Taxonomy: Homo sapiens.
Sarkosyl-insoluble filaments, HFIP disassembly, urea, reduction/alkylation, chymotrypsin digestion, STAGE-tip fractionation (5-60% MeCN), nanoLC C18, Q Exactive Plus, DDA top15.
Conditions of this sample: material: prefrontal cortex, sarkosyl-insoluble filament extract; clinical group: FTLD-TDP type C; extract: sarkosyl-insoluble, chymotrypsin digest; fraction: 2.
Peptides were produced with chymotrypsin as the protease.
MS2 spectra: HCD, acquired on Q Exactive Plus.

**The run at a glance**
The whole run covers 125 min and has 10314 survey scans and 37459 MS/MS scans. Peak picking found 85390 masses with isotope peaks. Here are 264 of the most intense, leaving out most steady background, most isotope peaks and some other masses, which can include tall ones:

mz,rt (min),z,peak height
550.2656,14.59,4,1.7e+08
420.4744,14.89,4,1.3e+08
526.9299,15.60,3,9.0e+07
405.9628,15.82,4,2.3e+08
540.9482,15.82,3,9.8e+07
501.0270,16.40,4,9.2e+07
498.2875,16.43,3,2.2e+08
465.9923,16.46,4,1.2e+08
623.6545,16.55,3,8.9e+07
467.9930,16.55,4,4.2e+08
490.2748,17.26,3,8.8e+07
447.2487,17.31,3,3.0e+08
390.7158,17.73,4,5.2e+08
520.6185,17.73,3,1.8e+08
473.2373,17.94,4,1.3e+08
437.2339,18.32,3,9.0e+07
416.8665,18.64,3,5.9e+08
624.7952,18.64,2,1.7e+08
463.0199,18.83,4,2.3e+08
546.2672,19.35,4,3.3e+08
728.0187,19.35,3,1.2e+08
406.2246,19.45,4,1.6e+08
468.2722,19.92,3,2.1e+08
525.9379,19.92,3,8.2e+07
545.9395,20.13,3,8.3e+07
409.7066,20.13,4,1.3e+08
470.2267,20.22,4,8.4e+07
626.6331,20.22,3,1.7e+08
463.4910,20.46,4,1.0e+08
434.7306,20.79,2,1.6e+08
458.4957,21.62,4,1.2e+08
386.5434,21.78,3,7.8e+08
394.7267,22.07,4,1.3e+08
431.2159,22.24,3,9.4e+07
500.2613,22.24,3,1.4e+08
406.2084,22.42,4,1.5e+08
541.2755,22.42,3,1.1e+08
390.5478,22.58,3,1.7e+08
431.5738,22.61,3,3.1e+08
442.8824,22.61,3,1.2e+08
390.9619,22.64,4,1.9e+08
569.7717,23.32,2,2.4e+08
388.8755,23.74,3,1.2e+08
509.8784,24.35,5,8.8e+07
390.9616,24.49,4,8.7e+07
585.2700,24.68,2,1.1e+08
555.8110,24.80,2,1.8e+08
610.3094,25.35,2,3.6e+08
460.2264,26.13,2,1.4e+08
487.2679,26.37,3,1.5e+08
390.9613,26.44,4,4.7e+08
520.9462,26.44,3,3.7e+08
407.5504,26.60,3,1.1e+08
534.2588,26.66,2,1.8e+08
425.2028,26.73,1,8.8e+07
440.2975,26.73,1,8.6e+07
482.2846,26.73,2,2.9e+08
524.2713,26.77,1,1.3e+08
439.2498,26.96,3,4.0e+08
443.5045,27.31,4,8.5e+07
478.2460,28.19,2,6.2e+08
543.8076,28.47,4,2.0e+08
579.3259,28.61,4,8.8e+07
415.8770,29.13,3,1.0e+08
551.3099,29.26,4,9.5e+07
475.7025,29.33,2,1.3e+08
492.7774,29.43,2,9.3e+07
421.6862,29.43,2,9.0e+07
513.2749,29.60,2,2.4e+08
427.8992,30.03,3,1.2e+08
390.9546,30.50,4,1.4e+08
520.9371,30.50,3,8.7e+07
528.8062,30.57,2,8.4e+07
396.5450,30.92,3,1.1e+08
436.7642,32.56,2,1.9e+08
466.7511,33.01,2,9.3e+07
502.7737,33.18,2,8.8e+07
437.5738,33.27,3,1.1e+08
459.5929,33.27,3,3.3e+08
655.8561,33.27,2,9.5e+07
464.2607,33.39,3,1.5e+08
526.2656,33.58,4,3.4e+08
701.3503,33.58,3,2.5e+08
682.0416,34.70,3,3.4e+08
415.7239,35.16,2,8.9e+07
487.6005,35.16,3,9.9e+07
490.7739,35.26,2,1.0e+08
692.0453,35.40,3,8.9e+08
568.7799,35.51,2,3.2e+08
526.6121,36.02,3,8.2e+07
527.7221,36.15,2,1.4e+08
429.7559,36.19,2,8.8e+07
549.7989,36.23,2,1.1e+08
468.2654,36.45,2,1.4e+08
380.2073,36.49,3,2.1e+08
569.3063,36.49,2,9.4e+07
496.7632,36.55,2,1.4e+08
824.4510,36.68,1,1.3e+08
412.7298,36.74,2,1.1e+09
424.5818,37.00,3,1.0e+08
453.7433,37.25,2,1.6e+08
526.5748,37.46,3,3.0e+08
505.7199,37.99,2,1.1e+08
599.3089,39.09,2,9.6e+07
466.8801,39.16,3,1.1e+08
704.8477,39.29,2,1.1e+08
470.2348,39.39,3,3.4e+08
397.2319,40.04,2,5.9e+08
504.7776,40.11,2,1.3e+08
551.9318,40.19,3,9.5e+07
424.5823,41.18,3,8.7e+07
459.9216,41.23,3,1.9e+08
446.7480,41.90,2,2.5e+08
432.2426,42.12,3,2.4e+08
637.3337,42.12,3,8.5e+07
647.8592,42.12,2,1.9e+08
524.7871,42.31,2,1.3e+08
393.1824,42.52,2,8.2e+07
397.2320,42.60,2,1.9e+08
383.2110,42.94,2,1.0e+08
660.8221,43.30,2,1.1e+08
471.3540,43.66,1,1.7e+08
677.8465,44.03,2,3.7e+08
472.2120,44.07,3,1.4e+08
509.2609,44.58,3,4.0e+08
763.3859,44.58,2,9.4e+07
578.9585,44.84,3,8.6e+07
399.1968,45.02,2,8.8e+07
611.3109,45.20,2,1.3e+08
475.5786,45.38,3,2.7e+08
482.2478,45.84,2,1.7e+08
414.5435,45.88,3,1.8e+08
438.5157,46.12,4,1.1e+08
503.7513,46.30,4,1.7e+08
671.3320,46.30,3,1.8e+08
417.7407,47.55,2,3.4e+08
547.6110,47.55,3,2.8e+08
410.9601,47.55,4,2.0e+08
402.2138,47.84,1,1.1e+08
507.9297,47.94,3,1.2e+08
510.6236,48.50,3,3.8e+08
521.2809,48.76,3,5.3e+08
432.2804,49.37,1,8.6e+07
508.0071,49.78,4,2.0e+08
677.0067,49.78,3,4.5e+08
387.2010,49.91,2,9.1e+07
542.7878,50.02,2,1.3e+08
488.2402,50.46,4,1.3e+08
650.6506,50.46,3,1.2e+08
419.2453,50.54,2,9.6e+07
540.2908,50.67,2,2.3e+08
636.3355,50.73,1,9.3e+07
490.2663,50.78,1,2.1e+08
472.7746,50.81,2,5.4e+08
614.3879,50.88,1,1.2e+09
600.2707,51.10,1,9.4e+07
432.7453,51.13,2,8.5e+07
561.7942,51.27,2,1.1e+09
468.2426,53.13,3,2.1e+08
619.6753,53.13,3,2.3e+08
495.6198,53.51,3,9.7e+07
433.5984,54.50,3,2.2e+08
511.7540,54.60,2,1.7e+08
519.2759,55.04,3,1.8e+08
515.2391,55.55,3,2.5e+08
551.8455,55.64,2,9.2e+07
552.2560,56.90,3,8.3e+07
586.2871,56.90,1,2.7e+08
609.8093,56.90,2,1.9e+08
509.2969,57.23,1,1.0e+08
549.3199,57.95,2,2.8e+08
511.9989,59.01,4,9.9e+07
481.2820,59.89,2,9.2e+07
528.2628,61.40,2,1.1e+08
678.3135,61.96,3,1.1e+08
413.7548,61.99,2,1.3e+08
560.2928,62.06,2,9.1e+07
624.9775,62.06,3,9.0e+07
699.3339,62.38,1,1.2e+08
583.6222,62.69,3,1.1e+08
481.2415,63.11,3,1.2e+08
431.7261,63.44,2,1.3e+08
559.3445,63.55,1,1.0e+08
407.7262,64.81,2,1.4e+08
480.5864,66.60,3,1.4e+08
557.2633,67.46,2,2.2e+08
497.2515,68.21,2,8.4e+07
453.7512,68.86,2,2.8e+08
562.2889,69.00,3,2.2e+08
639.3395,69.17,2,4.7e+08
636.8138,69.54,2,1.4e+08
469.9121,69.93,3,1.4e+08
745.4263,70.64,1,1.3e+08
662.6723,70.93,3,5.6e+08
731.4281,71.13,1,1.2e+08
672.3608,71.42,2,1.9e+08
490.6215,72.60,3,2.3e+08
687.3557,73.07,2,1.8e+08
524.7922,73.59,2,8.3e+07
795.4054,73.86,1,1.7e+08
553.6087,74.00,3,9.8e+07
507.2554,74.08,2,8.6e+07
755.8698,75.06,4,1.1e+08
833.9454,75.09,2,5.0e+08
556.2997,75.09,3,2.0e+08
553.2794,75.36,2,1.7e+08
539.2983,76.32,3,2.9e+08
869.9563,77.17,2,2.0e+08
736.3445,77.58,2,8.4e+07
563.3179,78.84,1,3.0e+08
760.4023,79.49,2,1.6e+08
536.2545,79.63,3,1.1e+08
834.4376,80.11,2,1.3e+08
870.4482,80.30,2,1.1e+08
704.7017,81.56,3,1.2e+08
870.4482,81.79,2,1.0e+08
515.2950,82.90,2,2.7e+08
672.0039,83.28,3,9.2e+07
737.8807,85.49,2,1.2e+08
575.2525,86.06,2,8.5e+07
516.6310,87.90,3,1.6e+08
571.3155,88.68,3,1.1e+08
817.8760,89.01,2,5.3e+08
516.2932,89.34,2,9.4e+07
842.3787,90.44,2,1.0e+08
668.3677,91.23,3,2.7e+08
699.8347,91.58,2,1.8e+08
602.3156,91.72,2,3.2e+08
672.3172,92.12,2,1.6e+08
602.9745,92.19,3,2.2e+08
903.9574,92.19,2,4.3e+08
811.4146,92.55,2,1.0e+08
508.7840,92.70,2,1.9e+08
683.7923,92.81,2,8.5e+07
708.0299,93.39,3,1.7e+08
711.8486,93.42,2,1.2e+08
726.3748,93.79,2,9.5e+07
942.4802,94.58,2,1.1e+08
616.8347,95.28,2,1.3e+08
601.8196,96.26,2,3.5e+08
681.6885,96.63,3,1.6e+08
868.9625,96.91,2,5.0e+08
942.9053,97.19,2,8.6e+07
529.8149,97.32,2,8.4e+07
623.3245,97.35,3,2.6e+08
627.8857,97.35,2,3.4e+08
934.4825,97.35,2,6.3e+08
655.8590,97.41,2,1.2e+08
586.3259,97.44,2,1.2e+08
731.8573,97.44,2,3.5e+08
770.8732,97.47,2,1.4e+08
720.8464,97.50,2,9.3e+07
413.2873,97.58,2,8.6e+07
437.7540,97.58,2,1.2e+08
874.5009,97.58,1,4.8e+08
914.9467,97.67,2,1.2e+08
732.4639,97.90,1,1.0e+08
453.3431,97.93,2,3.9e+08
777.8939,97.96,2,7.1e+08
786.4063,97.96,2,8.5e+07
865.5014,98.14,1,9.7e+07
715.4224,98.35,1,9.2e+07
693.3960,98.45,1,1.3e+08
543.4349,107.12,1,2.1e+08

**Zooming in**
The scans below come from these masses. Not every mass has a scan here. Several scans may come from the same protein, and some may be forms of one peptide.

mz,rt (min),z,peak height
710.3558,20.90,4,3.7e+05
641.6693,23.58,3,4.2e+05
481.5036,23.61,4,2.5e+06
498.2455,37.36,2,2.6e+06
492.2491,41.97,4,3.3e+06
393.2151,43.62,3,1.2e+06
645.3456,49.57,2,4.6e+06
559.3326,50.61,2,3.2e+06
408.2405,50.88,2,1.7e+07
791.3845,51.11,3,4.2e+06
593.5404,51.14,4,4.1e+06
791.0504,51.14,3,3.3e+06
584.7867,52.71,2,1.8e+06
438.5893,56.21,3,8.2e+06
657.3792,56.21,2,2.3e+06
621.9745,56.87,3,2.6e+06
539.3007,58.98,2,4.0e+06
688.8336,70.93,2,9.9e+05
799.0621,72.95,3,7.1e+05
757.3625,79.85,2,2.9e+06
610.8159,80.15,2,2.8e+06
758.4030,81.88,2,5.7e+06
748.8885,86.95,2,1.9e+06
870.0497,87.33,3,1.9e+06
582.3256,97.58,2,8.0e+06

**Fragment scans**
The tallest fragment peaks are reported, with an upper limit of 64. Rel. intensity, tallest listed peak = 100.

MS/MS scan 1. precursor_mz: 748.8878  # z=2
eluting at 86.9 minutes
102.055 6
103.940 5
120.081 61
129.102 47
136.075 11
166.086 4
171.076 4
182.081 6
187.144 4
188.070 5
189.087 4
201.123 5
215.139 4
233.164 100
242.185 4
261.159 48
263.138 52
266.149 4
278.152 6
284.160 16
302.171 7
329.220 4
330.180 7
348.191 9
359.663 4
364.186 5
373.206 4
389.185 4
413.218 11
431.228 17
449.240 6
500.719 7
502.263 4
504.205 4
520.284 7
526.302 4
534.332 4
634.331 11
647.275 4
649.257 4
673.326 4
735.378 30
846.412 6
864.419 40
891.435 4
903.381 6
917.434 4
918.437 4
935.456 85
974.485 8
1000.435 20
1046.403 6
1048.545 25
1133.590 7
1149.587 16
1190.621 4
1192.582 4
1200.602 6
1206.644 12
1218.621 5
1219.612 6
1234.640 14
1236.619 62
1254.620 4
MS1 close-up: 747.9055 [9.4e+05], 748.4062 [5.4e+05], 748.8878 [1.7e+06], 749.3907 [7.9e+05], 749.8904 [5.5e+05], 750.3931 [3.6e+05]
Labelled peaks:
102.055	immonium E
120.081	immonium F
166.086	y1
171.076	internal ST-H2O
187.144	internal TL-CO
189.087	internal ST
201.123	internal IS
215.139	internal TL
233.164	a2
261.159	b2
263.138	y2
284.160	internal IST-H2O
302.171	internal IST
330.180	b3-H2O
348.191	b3
364.186	y3
373.206	internal STLA
431.228	b4-H2O
449.240	b4
520.284	y4
634.331	y5
735.378	y6
846.412	y7-H2O
864.419	y7
918.437	y8-NH3
935.456	y8
1048.545	y9
1133.590	b10
1149.587	y10
1206.644	a11
1234.640	b11
1236.619	y11
Suggested sequence: FISTLAETNRTPF - 0.99

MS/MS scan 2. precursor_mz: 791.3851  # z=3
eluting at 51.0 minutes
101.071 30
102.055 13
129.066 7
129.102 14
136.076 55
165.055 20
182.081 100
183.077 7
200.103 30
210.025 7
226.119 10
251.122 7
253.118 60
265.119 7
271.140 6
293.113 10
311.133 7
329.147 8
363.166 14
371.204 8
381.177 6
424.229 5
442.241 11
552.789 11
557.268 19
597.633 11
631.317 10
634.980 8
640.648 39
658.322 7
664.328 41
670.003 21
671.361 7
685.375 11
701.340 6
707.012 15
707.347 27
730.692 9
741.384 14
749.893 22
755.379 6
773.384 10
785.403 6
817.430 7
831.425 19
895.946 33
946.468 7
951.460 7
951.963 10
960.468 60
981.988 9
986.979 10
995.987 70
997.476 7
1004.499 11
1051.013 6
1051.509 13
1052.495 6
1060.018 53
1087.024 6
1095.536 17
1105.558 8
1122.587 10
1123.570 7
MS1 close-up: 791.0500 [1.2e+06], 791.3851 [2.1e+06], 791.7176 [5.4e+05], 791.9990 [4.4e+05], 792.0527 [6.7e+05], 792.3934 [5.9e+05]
Labelled peaks:
101.071	a2
102.055	immonium E
129.066	b2
136.076	immonium Y
182.081	y1
200.103	internal AQ
253.118	y2
265.119	internal EY-CO
271.140	internal AQA
293.113	internal EY
311.133	internal EAQ-H2O
329.147	internal EAQ
363.166	y3-H2O
371.204	b4
381.177	y3
424.229	b5-H2O
442.241	b5
557.268	b6
685.375	b13++
741.384	b8
749.893	b14++
831.425	b15++
895.946	b16++
951.460	b17-H2O++
951.963	b17-NH3++
960.468	b17++
986.979	b18-H2O++
995.987	b18++
1051.013	b19-H2O++
1051.509	b19-NH3++
1060.018	b19++
1087.024	b20-NH3++
1095.536	b20++
Suggested sequence: AGNKADLANKRMVEYEEAQAY picked at isotope +1 - 0.99

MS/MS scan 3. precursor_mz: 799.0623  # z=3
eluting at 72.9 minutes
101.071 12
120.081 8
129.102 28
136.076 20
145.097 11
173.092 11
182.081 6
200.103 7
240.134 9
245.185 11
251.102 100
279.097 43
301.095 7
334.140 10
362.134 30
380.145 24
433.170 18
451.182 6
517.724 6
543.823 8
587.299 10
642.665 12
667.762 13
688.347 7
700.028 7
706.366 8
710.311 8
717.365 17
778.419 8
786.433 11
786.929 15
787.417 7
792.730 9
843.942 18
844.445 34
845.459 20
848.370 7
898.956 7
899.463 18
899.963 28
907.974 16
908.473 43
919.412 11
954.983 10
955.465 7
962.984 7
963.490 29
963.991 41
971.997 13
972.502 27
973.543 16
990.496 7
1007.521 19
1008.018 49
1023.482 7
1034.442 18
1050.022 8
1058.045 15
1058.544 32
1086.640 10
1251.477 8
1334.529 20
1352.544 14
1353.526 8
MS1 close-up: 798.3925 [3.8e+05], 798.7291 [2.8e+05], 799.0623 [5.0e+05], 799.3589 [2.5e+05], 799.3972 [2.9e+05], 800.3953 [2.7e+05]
Labelled peaks:
101.071	immonium Q
136.076	immonium Y
145.097	internal TA-CO
173.092	internal TA
200.103	internal AQ
251.102	a2
279.097	b2
362.134	b3-H2O
380.145	b3
433.170	b4-H2O
451.182	b4
543.823	y8++
717.365	y5
786.433	y12++
786.929	y12++ 13C
843.942	y13++
844.445	y13++ 13C
845.459	y6
899.463	y14-NH3++
899.963	y14-NH3++ 13C
907.974	y14++
908.473	y14++ 13C
963.490	y15-NH3++
963.991	y15-NH3++ 13C
971.997	y15++
972.502	y15++ 13C
1007.521	y16++
1008.018	y16++ 13C
1058.045	y17++
1058.544	y17++ 13C
1086.640	y8
Suggested sequence: DYTAQQDQELDIKKNERLW picked at isotope +2 - 0.99

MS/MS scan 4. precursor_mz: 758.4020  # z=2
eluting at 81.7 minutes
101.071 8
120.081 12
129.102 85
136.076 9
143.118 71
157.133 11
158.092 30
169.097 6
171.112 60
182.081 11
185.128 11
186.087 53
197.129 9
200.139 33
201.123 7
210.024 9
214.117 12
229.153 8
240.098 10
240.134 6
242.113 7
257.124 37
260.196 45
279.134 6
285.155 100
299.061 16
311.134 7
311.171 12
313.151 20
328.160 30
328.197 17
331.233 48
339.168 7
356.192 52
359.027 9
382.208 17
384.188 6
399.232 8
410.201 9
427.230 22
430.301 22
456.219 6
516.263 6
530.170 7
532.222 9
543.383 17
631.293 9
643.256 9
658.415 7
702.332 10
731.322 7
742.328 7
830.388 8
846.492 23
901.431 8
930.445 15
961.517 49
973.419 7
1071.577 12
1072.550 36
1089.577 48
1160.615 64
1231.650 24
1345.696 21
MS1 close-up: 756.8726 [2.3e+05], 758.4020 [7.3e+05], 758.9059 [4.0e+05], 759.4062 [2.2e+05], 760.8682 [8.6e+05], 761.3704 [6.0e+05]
Labelled peaks:
101.071	immonium Q
143.118	a2
158.092	internal NA-CO
171.112	b2
186.087	internal NA
200.139	internal AK
214.117	internal VN
257.124	internal NAA
260.196	y2
285.155	b3
328.197	a4
331.233	y3
339.168	b4-NH3
356.192	b4
399.232	a5
410.201	b5-NH3
427.230	b5
430.301	y4
543.383	y5
658.415	y6
846.492	y8
961.517	y9
973.419	b10
1072.550	y10-NH3
1089.577	y10
1160.615	y11
1231.650	y12
1345.696	y13
Suggested sequence: AVNAAQDSTDLVAKL - 0.99

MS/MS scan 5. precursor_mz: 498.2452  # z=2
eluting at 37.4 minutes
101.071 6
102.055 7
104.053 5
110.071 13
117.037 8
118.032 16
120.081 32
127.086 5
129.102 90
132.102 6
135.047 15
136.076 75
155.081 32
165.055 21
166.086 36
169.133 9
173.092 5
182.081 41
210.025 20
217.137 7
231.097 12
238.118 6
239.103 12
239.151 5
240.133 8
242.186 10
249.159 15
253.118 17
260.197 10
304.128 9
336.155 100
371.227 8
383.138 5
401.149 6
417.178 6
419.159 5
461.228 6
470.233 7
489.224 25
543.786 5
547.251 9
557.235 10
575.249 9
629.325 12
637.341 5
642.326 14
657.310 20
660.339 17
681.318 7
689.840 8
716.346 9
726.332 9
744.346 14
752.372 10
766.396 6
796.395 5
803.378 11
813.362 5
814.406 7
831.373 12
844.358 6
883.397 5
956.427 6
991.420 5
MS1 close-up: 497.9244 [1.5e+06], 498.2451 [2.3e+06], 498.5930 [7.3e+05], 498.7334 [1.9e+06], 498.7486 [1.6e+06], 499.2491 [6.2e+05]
Labelled peaks:
102.055	immonium E
104.053	immonium M
136.076	immonium Y
182.081	y1
239.103	y2
242.186	b2
336.155	y3
371.227	b3
419.159	internal EMGT
642.326	b6-H2O
660.339	b6
796.395	b8-H2O
814.406	b8
Suggested sequence: LKEMGTPGY - 0.99

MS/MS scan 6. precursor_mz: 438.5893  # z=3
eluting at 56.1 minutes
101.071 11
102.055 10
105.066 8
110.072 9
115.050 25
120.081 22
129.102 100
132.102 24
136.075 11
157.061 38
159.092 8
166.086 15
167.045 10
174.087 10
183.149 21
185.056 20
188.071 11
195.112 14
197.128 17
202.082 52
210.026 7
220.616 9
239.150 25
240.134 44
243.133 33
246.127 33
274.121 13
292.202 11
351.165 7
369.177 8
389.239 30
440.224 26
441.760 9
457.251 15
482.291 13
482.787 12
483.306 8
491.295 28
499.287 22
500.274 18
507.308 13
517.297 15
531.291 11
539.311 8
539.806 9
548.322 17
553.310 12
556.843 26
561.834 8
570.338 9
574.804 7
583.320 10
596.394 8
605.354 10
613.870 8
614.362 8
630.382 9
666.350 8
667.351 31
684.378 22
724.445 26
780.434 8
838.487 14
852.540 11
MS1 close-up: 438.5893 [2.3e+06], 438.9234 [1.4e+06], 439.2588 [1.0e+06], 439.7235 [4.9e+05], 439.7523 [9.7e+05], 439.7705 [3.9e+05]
Labelled peaks:
101.071	immonium Q
102.055	immonium E
132.102	y1
174.087	a2
185.056	b2-NH3
202.082	b2
220.616	b4-NH3++
243.133	y2-H2O
389.239	y3
440.224	b4-NH3
457.251	b4
483.306	internal NVRI
499.287	y4-H2O
500.274	y4-NH3
507.308	y8++
517.297	y4
553.310	b5-NH3
556.843	y9++
570.338	b5
583.320	b10-NH3++
605.354	y10-NH3++
613.870	y10++
630.382	y5
667.351	b6-NH3
684.378	b6
780.434	b7-NH3
Suggested sequence: SNVRINLQKEI - 0.99

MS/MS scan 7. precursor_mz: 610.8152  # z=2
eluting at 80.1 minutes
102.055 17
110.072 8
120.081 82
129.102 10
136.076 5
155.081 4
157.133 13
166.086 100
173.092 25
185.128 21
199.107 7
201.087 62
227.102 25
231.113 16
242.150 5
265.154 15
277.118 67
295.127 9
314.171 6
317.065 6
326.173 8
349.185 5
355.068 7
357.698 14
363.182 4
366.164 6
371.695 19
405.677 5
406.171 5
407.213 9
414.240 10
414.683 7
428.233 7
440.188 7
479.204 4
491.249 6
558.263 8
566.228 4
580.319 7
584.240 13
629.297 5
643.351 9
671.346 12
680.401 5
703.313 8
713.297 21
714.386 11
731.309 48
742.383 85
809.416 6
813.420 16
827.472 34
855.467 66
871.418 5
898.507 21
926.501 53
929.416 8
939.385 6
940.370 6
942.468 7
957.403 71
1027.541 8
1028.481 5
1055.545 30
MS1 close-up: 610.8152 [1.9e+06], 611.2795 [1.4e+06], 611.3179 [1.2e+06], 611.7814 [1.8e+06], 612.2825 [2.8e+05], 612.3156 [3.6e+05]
Labelled peaks:
102.055	immonium E
120.081	immonium F
157.133	internal LA-CO
166.086	y1
173.092	internal AE-CO
185.128	internal LA
201.087	internal AE
242.150	internal QL
277.118	y2-H2O
295.127	y2
314.171	internal IAE
363.182	b7-NH3++
366.164	y3
371.695	b7++
428.233	b8++
558.263	b5
643.351	a6
671.346	b6
714.386	a7
742.383	b7
827.472	a8
855.467	b8
898.507	a9
926.501	b9
1055.545	b10
Suggested sequence: GSREQLAIAEF - 0.99

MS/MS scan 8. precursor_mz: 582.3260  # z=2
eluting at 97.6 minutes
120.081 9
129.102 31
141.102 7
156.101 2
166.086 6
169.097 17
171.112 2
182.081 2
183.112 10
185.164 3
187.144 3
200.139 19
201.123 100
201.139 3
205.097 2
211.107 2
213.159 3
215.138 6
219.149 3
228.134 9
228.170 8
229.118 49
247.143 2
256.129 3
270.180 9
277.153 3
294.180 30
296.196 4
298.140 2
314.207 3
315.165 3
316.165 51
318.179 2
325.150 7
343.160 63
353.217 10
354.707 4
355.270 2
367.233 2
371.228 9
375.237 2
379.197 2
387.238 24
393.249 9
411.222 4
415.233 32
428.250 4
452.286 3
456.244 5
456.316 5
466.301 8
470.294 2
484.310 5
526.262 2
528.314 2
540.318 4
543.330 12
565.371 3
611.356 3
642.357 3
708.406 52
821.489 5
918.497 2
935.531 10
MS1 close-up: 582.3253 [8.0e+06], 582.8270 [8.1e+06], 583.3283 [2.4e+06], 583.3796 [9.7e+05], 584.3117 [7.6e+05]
Labelled peaks:
120.081	immonium F
141.102	internal PA-CO
166.086	y1
169.097	internal PA
200.139	internal LN-CO
201.123	a2
211.107	b2-H2O
219.149	internal FV-CO
228.134	internal LN
228.170	internal VK
229.118	b2
247.143	internal FV
277.153	y2-NH3
294.180	y2
315.165	a3
316.165	internal PAF
318.179	internal AFV
325.150	b3-H2O
343.160	b3
354.707	y6++
375.237	y3-H2O
393.249	y3
415.233	internal PAFV
428.250	a4
456.244	b4
540.318	y4
543.330	internal PAFVK
611.356	y5
708.406	y6
821.489	y7
918.497	y8-NH3
935.531	y8
Suggested sequence: DLNIPAFVKF - 0.99

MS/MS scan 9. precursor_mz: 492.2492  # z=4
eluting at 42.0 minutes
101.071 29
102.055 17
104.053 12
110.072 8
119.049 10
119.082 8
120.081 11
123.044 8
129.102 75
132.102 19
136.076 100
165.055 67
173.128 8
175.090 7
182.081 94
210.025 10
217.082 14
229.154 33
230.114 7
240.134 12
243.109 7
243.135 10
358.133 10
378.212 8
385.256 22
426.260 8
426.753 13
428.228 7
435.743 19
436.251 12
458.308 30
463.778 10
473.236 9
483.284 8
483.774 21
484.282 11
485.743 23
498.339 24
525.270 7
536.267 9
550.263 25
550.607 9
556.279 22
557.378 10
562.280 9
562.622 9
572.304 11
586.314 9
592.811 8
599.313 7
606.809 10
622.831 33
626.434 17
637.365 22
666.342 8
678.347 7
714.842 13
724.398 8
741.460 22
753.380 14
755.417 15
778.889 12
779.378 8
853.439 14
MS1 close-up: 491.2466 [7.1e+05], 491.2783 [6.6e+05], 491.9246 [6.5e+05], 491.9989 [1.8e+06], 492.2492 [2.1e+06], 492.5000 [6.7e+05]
Labelled peaks:
101.071	immonium Q
102.055	immonium E
104.053	immonium M
136.076	immonium Y
182.081	y1
428.228	b8++
473.236	internal SEKQ
485.743	b9++
550.263	b10++
562.280	b15+++
606.809	b11++
666.342	y5
714.842	b13++
753.380	y6
778.889	b14++
Suggested sequence: KPNNKAMADELSEKQVY picked at isotope +1 - 0.99

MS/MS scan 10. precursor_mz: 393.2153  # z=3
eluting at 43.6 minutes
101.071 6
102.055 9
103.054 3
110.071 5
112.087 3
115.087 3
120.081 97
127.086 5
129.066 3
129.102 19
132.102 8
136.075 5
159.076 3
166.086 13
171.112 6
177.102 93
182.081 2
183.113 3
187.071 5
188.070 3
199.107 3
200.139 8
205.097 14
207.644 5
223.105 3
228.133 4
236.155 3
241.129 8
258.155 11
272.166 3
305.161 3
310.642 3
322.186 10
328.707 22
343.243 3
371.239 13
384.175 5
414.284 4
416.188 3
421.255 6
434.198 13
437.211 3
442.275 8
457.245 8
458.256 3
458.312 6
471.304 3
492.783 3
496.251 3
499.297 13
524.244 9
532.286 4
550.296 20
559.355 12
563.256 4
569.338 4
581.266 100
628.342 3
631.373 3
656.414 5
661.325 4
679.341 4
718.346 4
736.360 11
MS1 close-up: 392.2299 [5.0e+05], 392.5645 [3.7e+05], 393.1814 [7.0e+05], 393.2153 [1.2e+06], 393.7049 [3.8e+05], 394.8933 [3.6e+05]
Labelled peaks:
102.055	immonium E
112.087	immonium R-NH3
120.081	immonium F
166.086	y1
241.129	b2-NH3
258.155	b2
343.243	a3
371.239	b3
414.284	a4
421.255	y3
442.275	b4
457.245	b8++
471.304	a5
499.297	b5
532.286	y4-H2O
550.296	y4
628.342	b6
661.325	y5-H2O
679.341	y5
718.346	y6-H2O
736.360	y6
Suggested sequence: TRLAGEERVF - 0.99

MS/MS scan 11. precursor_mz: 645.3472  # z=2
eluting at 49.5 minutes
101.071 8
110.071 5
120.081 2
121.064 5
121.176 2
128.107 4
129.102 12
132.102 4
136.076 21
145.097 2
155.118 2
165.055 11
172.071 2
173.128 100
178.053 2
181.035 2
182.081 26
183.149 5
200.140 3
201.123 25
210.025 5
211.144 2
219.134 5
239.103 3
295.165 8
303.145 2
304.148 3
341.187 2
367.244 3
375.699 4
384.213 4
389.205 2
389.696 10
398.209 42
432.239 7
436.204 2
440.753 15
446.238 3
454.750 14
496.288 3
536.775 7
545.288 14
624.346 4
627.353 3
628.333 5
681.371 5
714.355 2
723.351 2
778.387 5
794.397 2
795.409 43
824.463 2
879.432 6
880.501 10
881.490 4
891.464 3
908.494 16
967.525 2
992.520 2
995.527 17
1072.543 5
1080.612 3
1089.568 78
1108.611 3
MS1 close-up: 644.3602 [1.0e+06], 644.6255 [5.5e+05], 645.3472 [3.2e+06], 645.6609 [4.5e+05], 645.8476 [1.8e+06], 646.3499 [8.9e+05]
Labelled peaks:
101.071	immonium Q
136.076	immonium Y
172.071	internal GN
173.128	a2
182.081	y1
183.149	internal PI-CO
201.123	b2
211.144	internal PI
295.165	y2
367.244	internal PIR
432.239	b8-H2O++
496.288	internal PIRE
536.775	y9-NH3++
545.288	y9++
624.346	internal PIREQ
681.371	internal PIREQG
824.463	b7
879.432	y7
881.490	b8
967.525	a9
992.520	y8
995.527	b9
1072.543	y9-NH3
1080.612	a10
1089.568	y9
1108.611	b10
Suggested sequence: TVPIREQGNIY - 0.99

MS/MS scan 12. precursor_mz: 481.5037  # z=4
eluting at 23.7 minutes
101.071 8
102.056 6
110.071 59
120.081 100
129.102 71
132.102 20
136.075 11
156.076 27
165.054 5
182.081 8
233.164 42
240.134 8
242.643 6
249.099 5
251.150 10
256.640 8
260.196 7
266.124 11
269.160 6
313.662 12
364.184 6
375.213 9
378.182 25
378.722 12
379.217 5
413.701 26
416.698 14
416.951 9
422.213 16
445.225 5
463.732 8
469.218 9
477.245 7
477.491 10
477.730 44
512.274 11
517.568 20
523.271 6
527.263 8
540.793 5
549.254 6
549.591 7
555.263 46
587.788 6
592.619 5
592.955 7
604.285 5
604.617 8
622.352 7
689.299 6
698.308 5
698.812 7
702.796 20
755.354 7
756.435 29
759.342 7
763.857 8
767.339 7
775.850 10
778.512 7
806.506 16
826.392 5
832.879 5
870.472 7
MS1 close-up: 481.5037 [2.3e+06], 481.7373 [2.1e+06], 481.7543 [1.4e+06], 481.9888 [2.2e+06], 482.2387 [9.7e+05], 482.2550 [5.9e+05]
Labelled peaks:
101.071	immonium Q
102.056	immonium E
110.071	immonium H
120.081	immonium F
132.102	y1
256.640	b4++
313.662	b5++
375.213	b3
378.182	b6++
378.722	y6++
413.701	b7++
422.213	b11+++
469.218	b8-NH3++
477.245	prec-NH3++++
477.491	prec-NH3++++ 13C
477.730	b8++
512.274	b4
527.263	b9++
540.793	y9-NH3++
755.354	b6
756.435	y6
826.392	b7
870.472	y7
Suggested sequence: RAFHNEAQVNPERKNL - 0.99

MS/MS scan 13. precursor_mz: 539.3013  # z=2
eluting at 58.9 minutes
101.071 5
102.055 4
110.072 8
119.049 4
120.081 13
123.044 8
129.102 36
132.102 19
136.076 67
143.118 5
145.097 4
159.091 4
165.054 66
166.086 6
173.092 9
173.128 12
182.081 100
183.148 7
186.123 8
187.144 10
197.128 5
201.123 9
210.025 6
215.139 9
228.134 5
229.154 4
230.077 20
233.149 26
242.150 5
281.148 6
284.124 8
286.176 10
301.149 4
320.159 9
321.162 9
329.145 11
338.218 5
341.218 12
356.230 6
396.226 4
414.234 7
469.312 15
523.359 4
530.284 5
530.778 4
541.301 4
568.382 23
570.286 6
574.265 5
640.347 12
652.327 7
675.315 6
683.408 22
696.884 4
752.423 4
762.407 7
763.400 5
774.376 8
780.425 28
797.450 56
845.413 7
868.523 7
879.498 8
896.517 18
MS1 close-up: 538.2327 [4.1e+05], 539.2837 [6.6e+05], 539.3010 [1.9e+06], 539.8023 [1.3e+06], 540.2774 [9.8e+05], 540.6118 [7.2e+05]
Labelled peaks:
101.071	immonium Q
136.076	immonium Y
182.081	y1
228.134	internal VQ
230.077	internal DN
242.150	internal QL
281.148	y2
329.145	internal VDN
338.218	b3-H2O
341.218	internal VQL
356.230	b3
469.312	b4
568.382	b5
683.408	b6
780.425	b7-NH3
797.450	b7
868.523	a8
879.498	b8-NH3
896.517	b8
Suggested sequence: KVQLVDNVY - 0.99

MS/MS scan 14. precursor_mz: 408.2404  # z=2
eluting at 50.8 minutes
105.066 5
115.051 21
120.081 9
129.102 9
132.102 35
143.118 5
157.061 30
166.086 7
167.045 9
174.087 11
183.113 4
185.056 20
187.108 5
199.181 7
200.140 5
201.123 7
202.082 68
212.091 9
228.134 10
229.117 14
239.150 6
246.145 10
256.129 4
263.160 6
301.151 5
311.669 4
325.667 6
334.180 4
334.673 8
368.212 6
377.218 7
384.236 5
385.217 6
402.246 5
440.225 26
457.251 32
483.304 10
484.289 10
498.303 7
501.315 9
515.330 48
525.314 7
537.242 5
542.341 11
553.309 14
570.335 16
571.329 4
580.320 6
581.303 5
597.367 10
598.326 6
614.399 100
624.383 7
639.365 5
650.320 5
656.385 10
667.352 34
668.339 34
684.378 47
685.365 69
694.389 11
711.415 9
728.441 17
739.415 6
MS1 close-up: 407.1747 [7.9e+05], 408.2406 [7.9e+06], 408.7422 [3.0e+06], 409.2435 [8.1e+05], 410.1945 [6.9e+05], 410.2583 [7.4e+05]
Compared with scan 6, this peptide measures about 498.28 Da lighter. Recurring here: that scan's b2, b4, b5, b6 and y1.
Labelled peaks:
132.102	y1
174.087	a2
185.056	b2-NH3
202.082	b2
228.134	y2-H2O
229.117	y2-NH3
246.145	y2
301.151	b3
334.180	b6-NH3++
384.236	internal RIN
440.225	b4-NH3
457.251	b4
483.304	internal NVRI
498.303	y4-NH3
515.330	y4
542.341	a5
553.309	b5-NH3
570.335	b5
597.367	y5-NH3
614.399	y5
656.385	a6
667.352	b6-NH3
684.378	b6
711.415	y6-NH3
728.441	y6
Suggested sequence: SNVRINL - 0.99

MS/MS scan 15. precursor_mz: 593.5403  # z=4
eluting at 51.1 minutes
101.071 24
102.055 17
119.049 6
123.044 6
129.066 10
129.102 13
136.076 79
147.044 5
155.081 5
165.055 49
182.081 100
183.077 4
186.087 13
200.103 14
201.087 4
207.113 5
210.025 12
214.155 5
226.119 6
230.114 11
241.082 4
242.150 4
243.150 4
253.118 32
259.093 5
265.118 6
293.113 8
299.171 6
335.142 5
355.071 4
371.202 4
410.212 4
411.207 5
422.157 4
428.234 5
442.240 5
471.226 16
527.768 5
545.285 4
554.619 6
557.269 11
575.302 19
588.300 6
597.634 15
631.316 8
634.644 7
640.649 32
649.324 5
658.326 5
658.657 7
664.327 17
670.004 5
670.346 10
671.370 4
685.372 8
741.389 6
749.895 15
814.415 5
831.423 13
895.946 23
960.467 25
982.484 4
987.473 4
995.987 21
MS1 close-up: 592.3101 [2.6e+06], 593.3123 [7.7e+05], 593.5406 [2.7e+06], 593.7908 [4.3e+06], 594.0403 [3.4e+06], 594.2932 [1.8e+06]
Labelled peaks:
101.071	a2
102.055	immonium E
129.066	b2
136.076	immonium Y
182.081	y1
183.077	internal EA-H2O
186.087	internal AN
200.103	internal AQ
201.087	internal EA
241.082	internal EE-H2O
253.118	y2
259.093	internal EE
265.118	internal EY-CO
293.113	internal EY
299.171	internal LAN
371.202	b4
422.157	internal EYE
442.240	b5
554.619	b15+++
557.269	b6
597.634	b16+++
640.649	b17+++
664.327	b18+++
670.346	b7
685.372	b13++
741.389	b8
749.895	b14++
831.423	b15++
895.946	b16++
960.467	b17++
987.473	b18-NH3++
995.987	b18++
Suggested sequence: AGNKADLANKRMVEYEEAQAY - 0.99

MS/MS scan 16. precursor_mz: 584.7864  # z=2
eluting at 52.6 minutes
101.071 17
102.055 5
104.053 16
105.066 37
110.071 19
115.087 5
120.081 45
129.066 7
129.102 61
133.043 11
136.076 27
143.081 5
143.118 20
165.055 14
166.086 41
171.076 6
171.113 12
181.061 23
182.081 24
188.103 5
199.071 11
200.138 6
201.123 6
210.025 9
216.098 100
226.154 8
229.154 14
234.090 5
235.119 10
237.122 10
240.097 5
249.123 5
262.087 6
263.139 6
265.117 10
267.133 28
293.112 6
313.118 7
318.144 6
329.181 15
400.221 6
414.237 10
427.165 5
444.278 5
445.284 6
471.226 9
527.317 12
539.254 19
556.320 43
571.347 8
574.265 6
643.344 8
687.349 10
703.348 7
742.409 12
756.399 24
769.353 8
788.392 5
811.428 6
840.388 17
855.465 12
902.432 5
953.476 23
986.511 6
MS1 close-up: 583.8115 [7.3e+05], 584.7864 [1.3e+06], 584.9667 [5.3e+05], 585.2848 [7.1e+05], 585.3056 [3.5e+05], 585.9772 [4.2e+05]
Labelled peaks:
101.071	immonium Q
120.081	immonium F
133.043	immonium C(cam)
166.086	y1
188.103	a2
199.071	b2-NH3
216.098	b2
249.123	y2-H2O
267.133	y2
329.181	b3
400.221	b4
414.237	internal AKDV
427.165	y3
643.344	b6
742.409	b7
769.353	y6
840.388	y7
902.432	b8
953.476	y8
Suggested sequence: SQIAKDVC(+57.02)TF - 0.99

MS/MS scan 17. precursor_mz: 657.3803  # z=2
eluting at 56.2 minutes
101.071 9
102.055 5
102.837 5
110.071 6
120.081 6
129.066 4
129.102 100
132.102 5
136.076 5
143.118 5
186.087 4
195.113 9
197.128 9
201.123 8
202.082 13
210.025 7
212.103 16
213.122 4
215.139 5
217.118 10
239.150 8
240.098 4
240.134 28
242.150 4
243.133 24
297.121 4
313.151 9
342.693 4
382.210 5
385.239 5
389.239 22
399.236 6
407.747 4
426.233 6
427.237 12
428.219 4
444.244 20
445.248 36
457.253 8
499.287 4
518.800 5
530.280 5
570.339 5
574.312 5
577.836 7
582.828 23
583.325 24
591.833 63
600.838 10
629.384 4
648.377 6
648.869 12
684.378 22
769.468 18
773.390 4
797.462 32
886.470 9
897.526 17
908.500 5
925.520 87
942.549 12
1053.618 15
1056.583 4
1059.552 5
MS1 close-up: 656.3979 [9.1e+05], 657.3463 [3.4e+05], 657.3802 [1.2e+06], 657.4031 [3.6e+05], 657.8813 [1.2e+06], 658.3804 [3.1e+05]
Same neutral mass as scan 6, in a different charge state and at about the same time. The peaks in common include scan 6's b2, b4, b5, b6, y1 and y3.
Labelled peaks:
101.071	immonium Q
102.055	immonium E
132.102	y1
202.082	b2
242.150	internal LQ
243.133	y2-H2O
342.693	b6++
389.239	y3
399.236	b7++
457.253	b4
499.287	y4-H2O
518.800	b9-NH3++
570.339	b5
582.828	b10-H2O++
583.325	b10-NH3++
591.833	b10++
648.377	prec-H2O++
648.869	prec-NH3++
684.378	b6
769.468	a7
797.462	b7
897.526	a8
908.500	b8-NH3
925.520	b8
1053.618	b9
Suggested sequence: SNVRINLQKEI - 0.99

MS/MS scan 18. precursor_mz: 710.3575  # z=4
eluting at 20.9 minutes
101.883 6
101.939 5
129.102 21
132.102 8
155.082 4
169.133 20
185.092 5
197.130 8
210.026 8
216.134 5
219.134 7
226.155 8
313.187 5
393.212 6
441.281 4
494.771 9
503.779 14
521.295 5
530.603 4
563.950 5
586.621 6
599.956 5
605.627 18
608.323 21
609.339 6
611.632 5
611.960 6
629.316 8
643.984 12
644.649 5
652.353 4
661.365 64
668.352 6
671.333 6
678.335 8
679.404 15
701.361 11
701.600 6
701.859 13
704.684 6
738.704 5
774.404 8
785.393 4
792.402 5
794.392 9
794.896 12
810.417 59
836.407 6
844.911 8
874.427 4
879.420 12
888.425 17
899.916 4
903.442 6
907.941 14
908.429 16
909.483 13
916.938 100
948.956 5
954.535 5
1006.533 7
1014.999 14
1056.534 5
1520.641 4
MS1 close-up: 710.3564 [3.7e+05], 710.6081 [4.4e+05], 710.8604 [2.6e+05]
Labelled peaks:
132.102	y1
155.082	internal GP
169.133	internal PV-CO
185.092	b2
197.130	internal PV
216.134	internal SK
219.134	y2
226.155	internal PK
313.187	b3
393.212	b8++
441.281	b4
494.771	y10-H2O++
503.779	y10++
521.295	y5
608.323	y6
611.632	b19+++
643.984	b20+++
785.393	b16-H2O++
792.402	y8-H2O
794.392	b16++
794.896	b16++ 13C
810.417	y8
836.407	b17-NH3++
844.911	b17++
879.420	b18-H2O++
888.425	b18++
907.941	b19-H2O++
908.429	b19-NH3++
909.483	y9
916.938	b19++
1006.533	y10
1014.999	b21++
1056.534	b22-H2O++
Suggested sequence: SPKKGSEASAASRQSDTSGPVTTSKSSSL - 0.99

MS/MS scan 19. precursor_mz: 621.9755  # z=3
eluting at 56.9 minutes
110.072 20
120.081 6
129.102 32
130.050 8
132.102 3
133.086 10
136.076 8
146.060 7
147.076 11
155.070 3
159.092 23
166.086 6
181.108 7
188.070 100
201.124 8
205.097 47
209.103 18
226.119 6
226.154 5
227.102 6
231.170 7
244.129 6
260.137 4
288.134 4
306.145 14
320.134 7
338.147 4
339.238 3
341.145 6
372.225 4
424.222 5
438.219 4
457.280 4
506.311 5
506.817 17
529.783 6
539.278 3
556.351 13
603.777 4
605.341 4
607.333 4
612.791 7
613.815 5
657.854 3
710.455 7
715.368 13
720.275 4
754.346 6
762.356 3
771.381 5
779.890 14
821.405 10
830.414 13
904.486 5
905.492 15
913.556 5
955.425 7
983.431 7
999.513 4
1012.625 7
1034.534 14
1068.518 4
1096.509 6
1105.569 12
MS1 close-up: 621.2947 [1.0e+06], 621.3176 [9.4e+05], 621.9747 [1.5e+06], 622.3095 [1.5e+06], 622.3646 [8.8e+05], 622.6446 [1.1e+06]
Labelled peaks:
136.076	immonium Y
159.092	immonium W
205.097	y1
226.119	b2-H2O
227.102	b2-NH3
244.129	b2
288.134	y2-H2O
306.145	y2
339.238	internal PKL
341.145	internal PEN
372.225	b3
607.333	b10++
657.854	b11++
710.455	b6
715.368	b12++
771.381	b13-NH3++
779.890	b13++
821.405	b14-H2O++
830.414	b14++
Suggested sequence: KDKPKLPENYTDETW - 0.99

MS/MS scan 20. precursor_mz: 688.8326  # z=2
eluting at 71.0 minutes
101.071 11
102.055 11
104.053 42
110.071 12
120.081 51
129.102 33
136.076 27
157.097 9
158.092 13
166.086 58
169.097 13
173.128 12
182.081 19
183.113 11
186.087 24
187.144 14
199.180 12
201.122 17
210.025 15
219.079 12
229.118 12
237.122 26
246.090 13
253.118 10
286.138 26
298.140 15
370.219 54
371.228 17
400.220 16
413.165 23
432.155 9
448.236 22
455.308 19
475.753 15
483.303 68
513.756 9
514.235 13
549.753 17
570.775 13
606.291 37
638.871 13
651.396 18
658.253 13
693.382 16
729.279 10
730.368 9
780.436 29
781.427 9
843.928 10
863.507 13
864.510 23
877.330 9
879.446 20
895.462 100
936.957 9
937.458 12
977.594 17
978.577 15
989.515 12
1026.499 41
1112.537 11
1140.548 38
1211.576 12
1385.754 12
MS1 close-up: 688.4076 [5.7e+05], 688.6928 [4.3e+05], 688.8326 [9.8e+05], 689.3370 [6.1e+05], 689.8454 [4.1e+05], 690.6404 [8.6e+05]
Labelled peaks:
102.055	immonium E
104.053	immonium M
120.081	immonium F
158.092	internal NA-CO
166.086	y1
169.097	internal PA
186.087	internal NA
237.122	y2
246.090	internal MN
298.140	internal PAE
370.219	b3
413.165	internal PAED
432.155	internal DMNA
448.236	b8++
455.308	a4
483.303	b4
513.756	b9++
570.775	b10++
606.291	b11++
651.396	b6
658.253	internal PAEDMN
780.436	b7
877.330	y8-NH3
895.462	b8
1026.499	b9
1140.548	b10
1211.576	b11
Suggested sequence: VNRIPAEDMNAF - 0.98

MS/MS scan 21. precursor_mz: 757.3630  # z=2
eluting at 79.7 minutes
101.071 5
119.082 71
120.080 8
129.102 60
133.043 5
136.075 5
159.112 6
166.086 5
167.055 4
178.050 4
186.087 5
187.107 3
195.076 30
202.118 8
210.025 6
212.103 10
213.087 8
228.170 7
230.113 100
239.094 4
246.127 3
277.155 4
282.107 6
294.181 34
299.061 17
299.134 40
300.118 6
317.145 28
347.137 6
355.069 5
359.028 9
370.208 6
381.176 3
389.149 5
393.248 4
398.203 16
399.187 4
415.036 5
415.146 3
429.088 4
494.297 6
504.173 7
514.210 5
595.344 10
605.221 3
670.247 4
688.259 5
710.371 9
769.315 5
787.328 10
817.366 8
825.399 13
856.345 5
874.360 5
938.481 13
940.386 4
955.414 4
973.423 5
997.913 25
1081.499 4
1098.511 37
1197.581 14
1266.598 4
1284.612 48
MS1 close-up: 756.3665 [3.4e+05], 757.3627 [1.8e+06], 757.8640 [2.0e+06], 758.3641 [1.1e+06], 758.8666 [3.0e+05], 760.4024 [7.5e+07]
Labelled peaks:
101.071	immonium Q
120.080	immonium F
133.043	immonium C(cam)
159.112	internal SV-CO
166.086	y1
187.107	internal SV
202.118	a2
212.103	b2-H2O
213.087	b2-NH3
228.170	internal VK
230.113	b2
277.155	y2-NH3
294.181	y2
299.134	b3-H2O
300.118	b3-NH3
317.145	b3
347.137	internal SVC(+57.02)
389.149	internal C(+57.02)LD
393.248	y3
398.203	b4-H2O
399.187	b4-NH3
494.297	y4
504.173	internal C(+57.02)LDD
595.344	y5
710.371	y6
787.328	b7-NH3
825.399	y7
938.481	y8
1098.511	y9
1197.581	y10
1266.598	y11-H2O
1284.612	y11
Suggested sequence: TQSVC(+57.02)LDDTTVKF - 0.99

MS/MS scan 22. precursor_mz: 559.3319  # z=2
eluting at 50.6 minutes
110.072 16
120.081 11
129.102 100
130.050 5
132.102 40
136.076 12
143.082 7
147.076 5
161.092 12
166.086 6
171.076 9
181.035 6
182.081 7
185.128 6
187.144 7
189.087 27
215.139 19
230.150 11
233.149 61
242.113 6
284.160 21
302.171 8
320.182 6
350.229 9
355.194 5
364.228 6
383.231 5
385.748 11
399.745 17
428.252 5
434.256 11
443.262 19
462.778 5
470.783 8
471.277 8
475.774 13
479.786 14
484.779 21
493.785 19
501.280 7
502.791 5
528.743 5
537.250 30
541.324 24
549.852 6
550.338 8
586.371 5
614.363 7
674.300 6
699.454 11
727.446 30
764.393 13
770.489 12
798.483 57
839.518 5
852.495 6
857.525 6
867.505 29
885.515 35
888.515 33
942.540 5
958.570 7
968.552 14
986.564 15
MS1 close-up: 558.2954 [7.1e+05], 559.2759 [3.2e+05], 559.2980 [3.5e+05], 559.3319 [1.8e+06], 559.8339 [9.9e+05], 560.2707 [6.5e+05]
Labelled peaks:
132.102	y1
161.092	internal ST-CO
171.076	internal ST-H2O
185.128	internal LA
189.087	internal ST
215.139	y2-H2O
230.150	b2
233.149	y2
302.171	y3-H2O
320.182	y3
364.228	b6++
399.745	b7++
434.256	b8-H2O++
443.262	b8++
484.779	b9-H2O++
493.785	b9++
501.280	b4
586.371	a5
614.363	b5
699.454	a6
727.446	b6
770.489	a7
798.483	b7
857.525	a8
867.505	b8-H2O
885.515	b8
888.515	y8
958.570	a9
968.552	b9-H2O
986.564	b9
Suggested sequence: TKDRLLASTL - 0.99

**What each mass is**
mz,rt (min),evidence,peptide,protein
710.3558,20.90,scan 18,SPKKGSEASAASRQSDTSGPVTTSKSSSL,HTT
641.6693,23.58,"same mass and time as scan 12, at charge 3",RAFHNEAQVNPERKNL,TCP1
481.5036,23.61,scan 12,RAFHNEAQVNPERKNL,TCP1
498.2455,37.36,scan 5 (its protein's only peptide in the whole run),LKEMGTPGY,RPL7L1 (rests on one peptide)
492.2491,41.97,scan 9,KPNNKAMADELSEKQVY picked at isotope +1,CAV1
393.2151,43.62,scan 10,TRLAGEERVF,BCLAF1
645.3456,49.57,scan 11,TVPIREQGNIY,CAV1
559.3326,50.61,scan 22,TKDRLLASTL,BCLAF1
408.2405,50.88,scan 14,SNVRINL,CAV1
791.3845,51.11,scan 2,AGNKADLANKRMVEYEEAQAY picked at isotope +1,RAB5B
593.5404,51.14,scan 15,AGNKADLANKRMVEYEEAQAY,RAB5B
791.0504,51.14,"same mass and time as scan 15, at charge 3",AGNKADLANKRMVEYEEAQAY,RAB5B
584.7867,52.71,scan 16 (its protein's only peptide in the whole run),SQIAKDVC(+57.02)TF,CYC1 (rests on one peptide)
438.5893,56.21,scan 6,SNVRINLQKEI,CAV1
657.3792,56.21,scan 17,SNVRINLQKEI,CAV1
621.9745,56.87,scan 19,KDKPKLPENYTDETW,CUL4B
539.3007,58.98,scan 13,KVQLVDNVY,NCK2
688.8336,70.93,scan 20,VNRIPAEDMNAF,HTT
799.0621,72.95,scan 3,DYTAQQDQELDIKKNERLW picked at isotope +2,NCK2
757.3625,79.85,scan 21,TQSVC(+57.02)LDDTTVKF,RAB5B
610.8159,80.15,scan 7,GSREQLAIAEF,TCP1
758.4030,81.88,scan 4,AVNAAQDSTDLVAKL,TCP1
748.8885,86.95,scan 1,FISTLAETNRTPF,MT-ND1
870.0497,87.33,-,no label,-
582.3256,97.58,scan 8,DLNIPAFVKF,NCK2

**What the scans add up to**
- Scans 2, 15 and 21: 2 peptides of Ras-related protein Rab-5B (RAB5B, P61020). These scans cover residues 59-71 and 131-151 of its 215 residues.
- Scans 3, 8 and 13: 3 peptides of Cytoplasmic protein NCK2 (NCK2, O43639). These scans cover residues 12-30, 111-120 and 334-342 of its 380 residues.
- Scans 4, 7 and 12: 3 peptides of T-complex protein 1 subunit alpha (TCP1, P17987). These scans cover residues 431-441 and 453-483 of its 556 residues.
- Scans 6, 9, 11, 14 and 17: 4 peptides of Caveolin-1 (CAV1, Q03135). These scans cover residues 15-42 and 168-178 of its 178 residues.
- Scans 10 and 22: 2 peptides of Bcl-2-associated transcription factor 1 (BCLAF1, Q9NYF8). These scans cover residues 566-575 and 666-675 of its 920 residues.
- Scans 18 and 20: 2 peptides of Huntingtin (HTT, P42858). These scans cover residues 1199-1227 and 2123-2134 of its 3142 residues.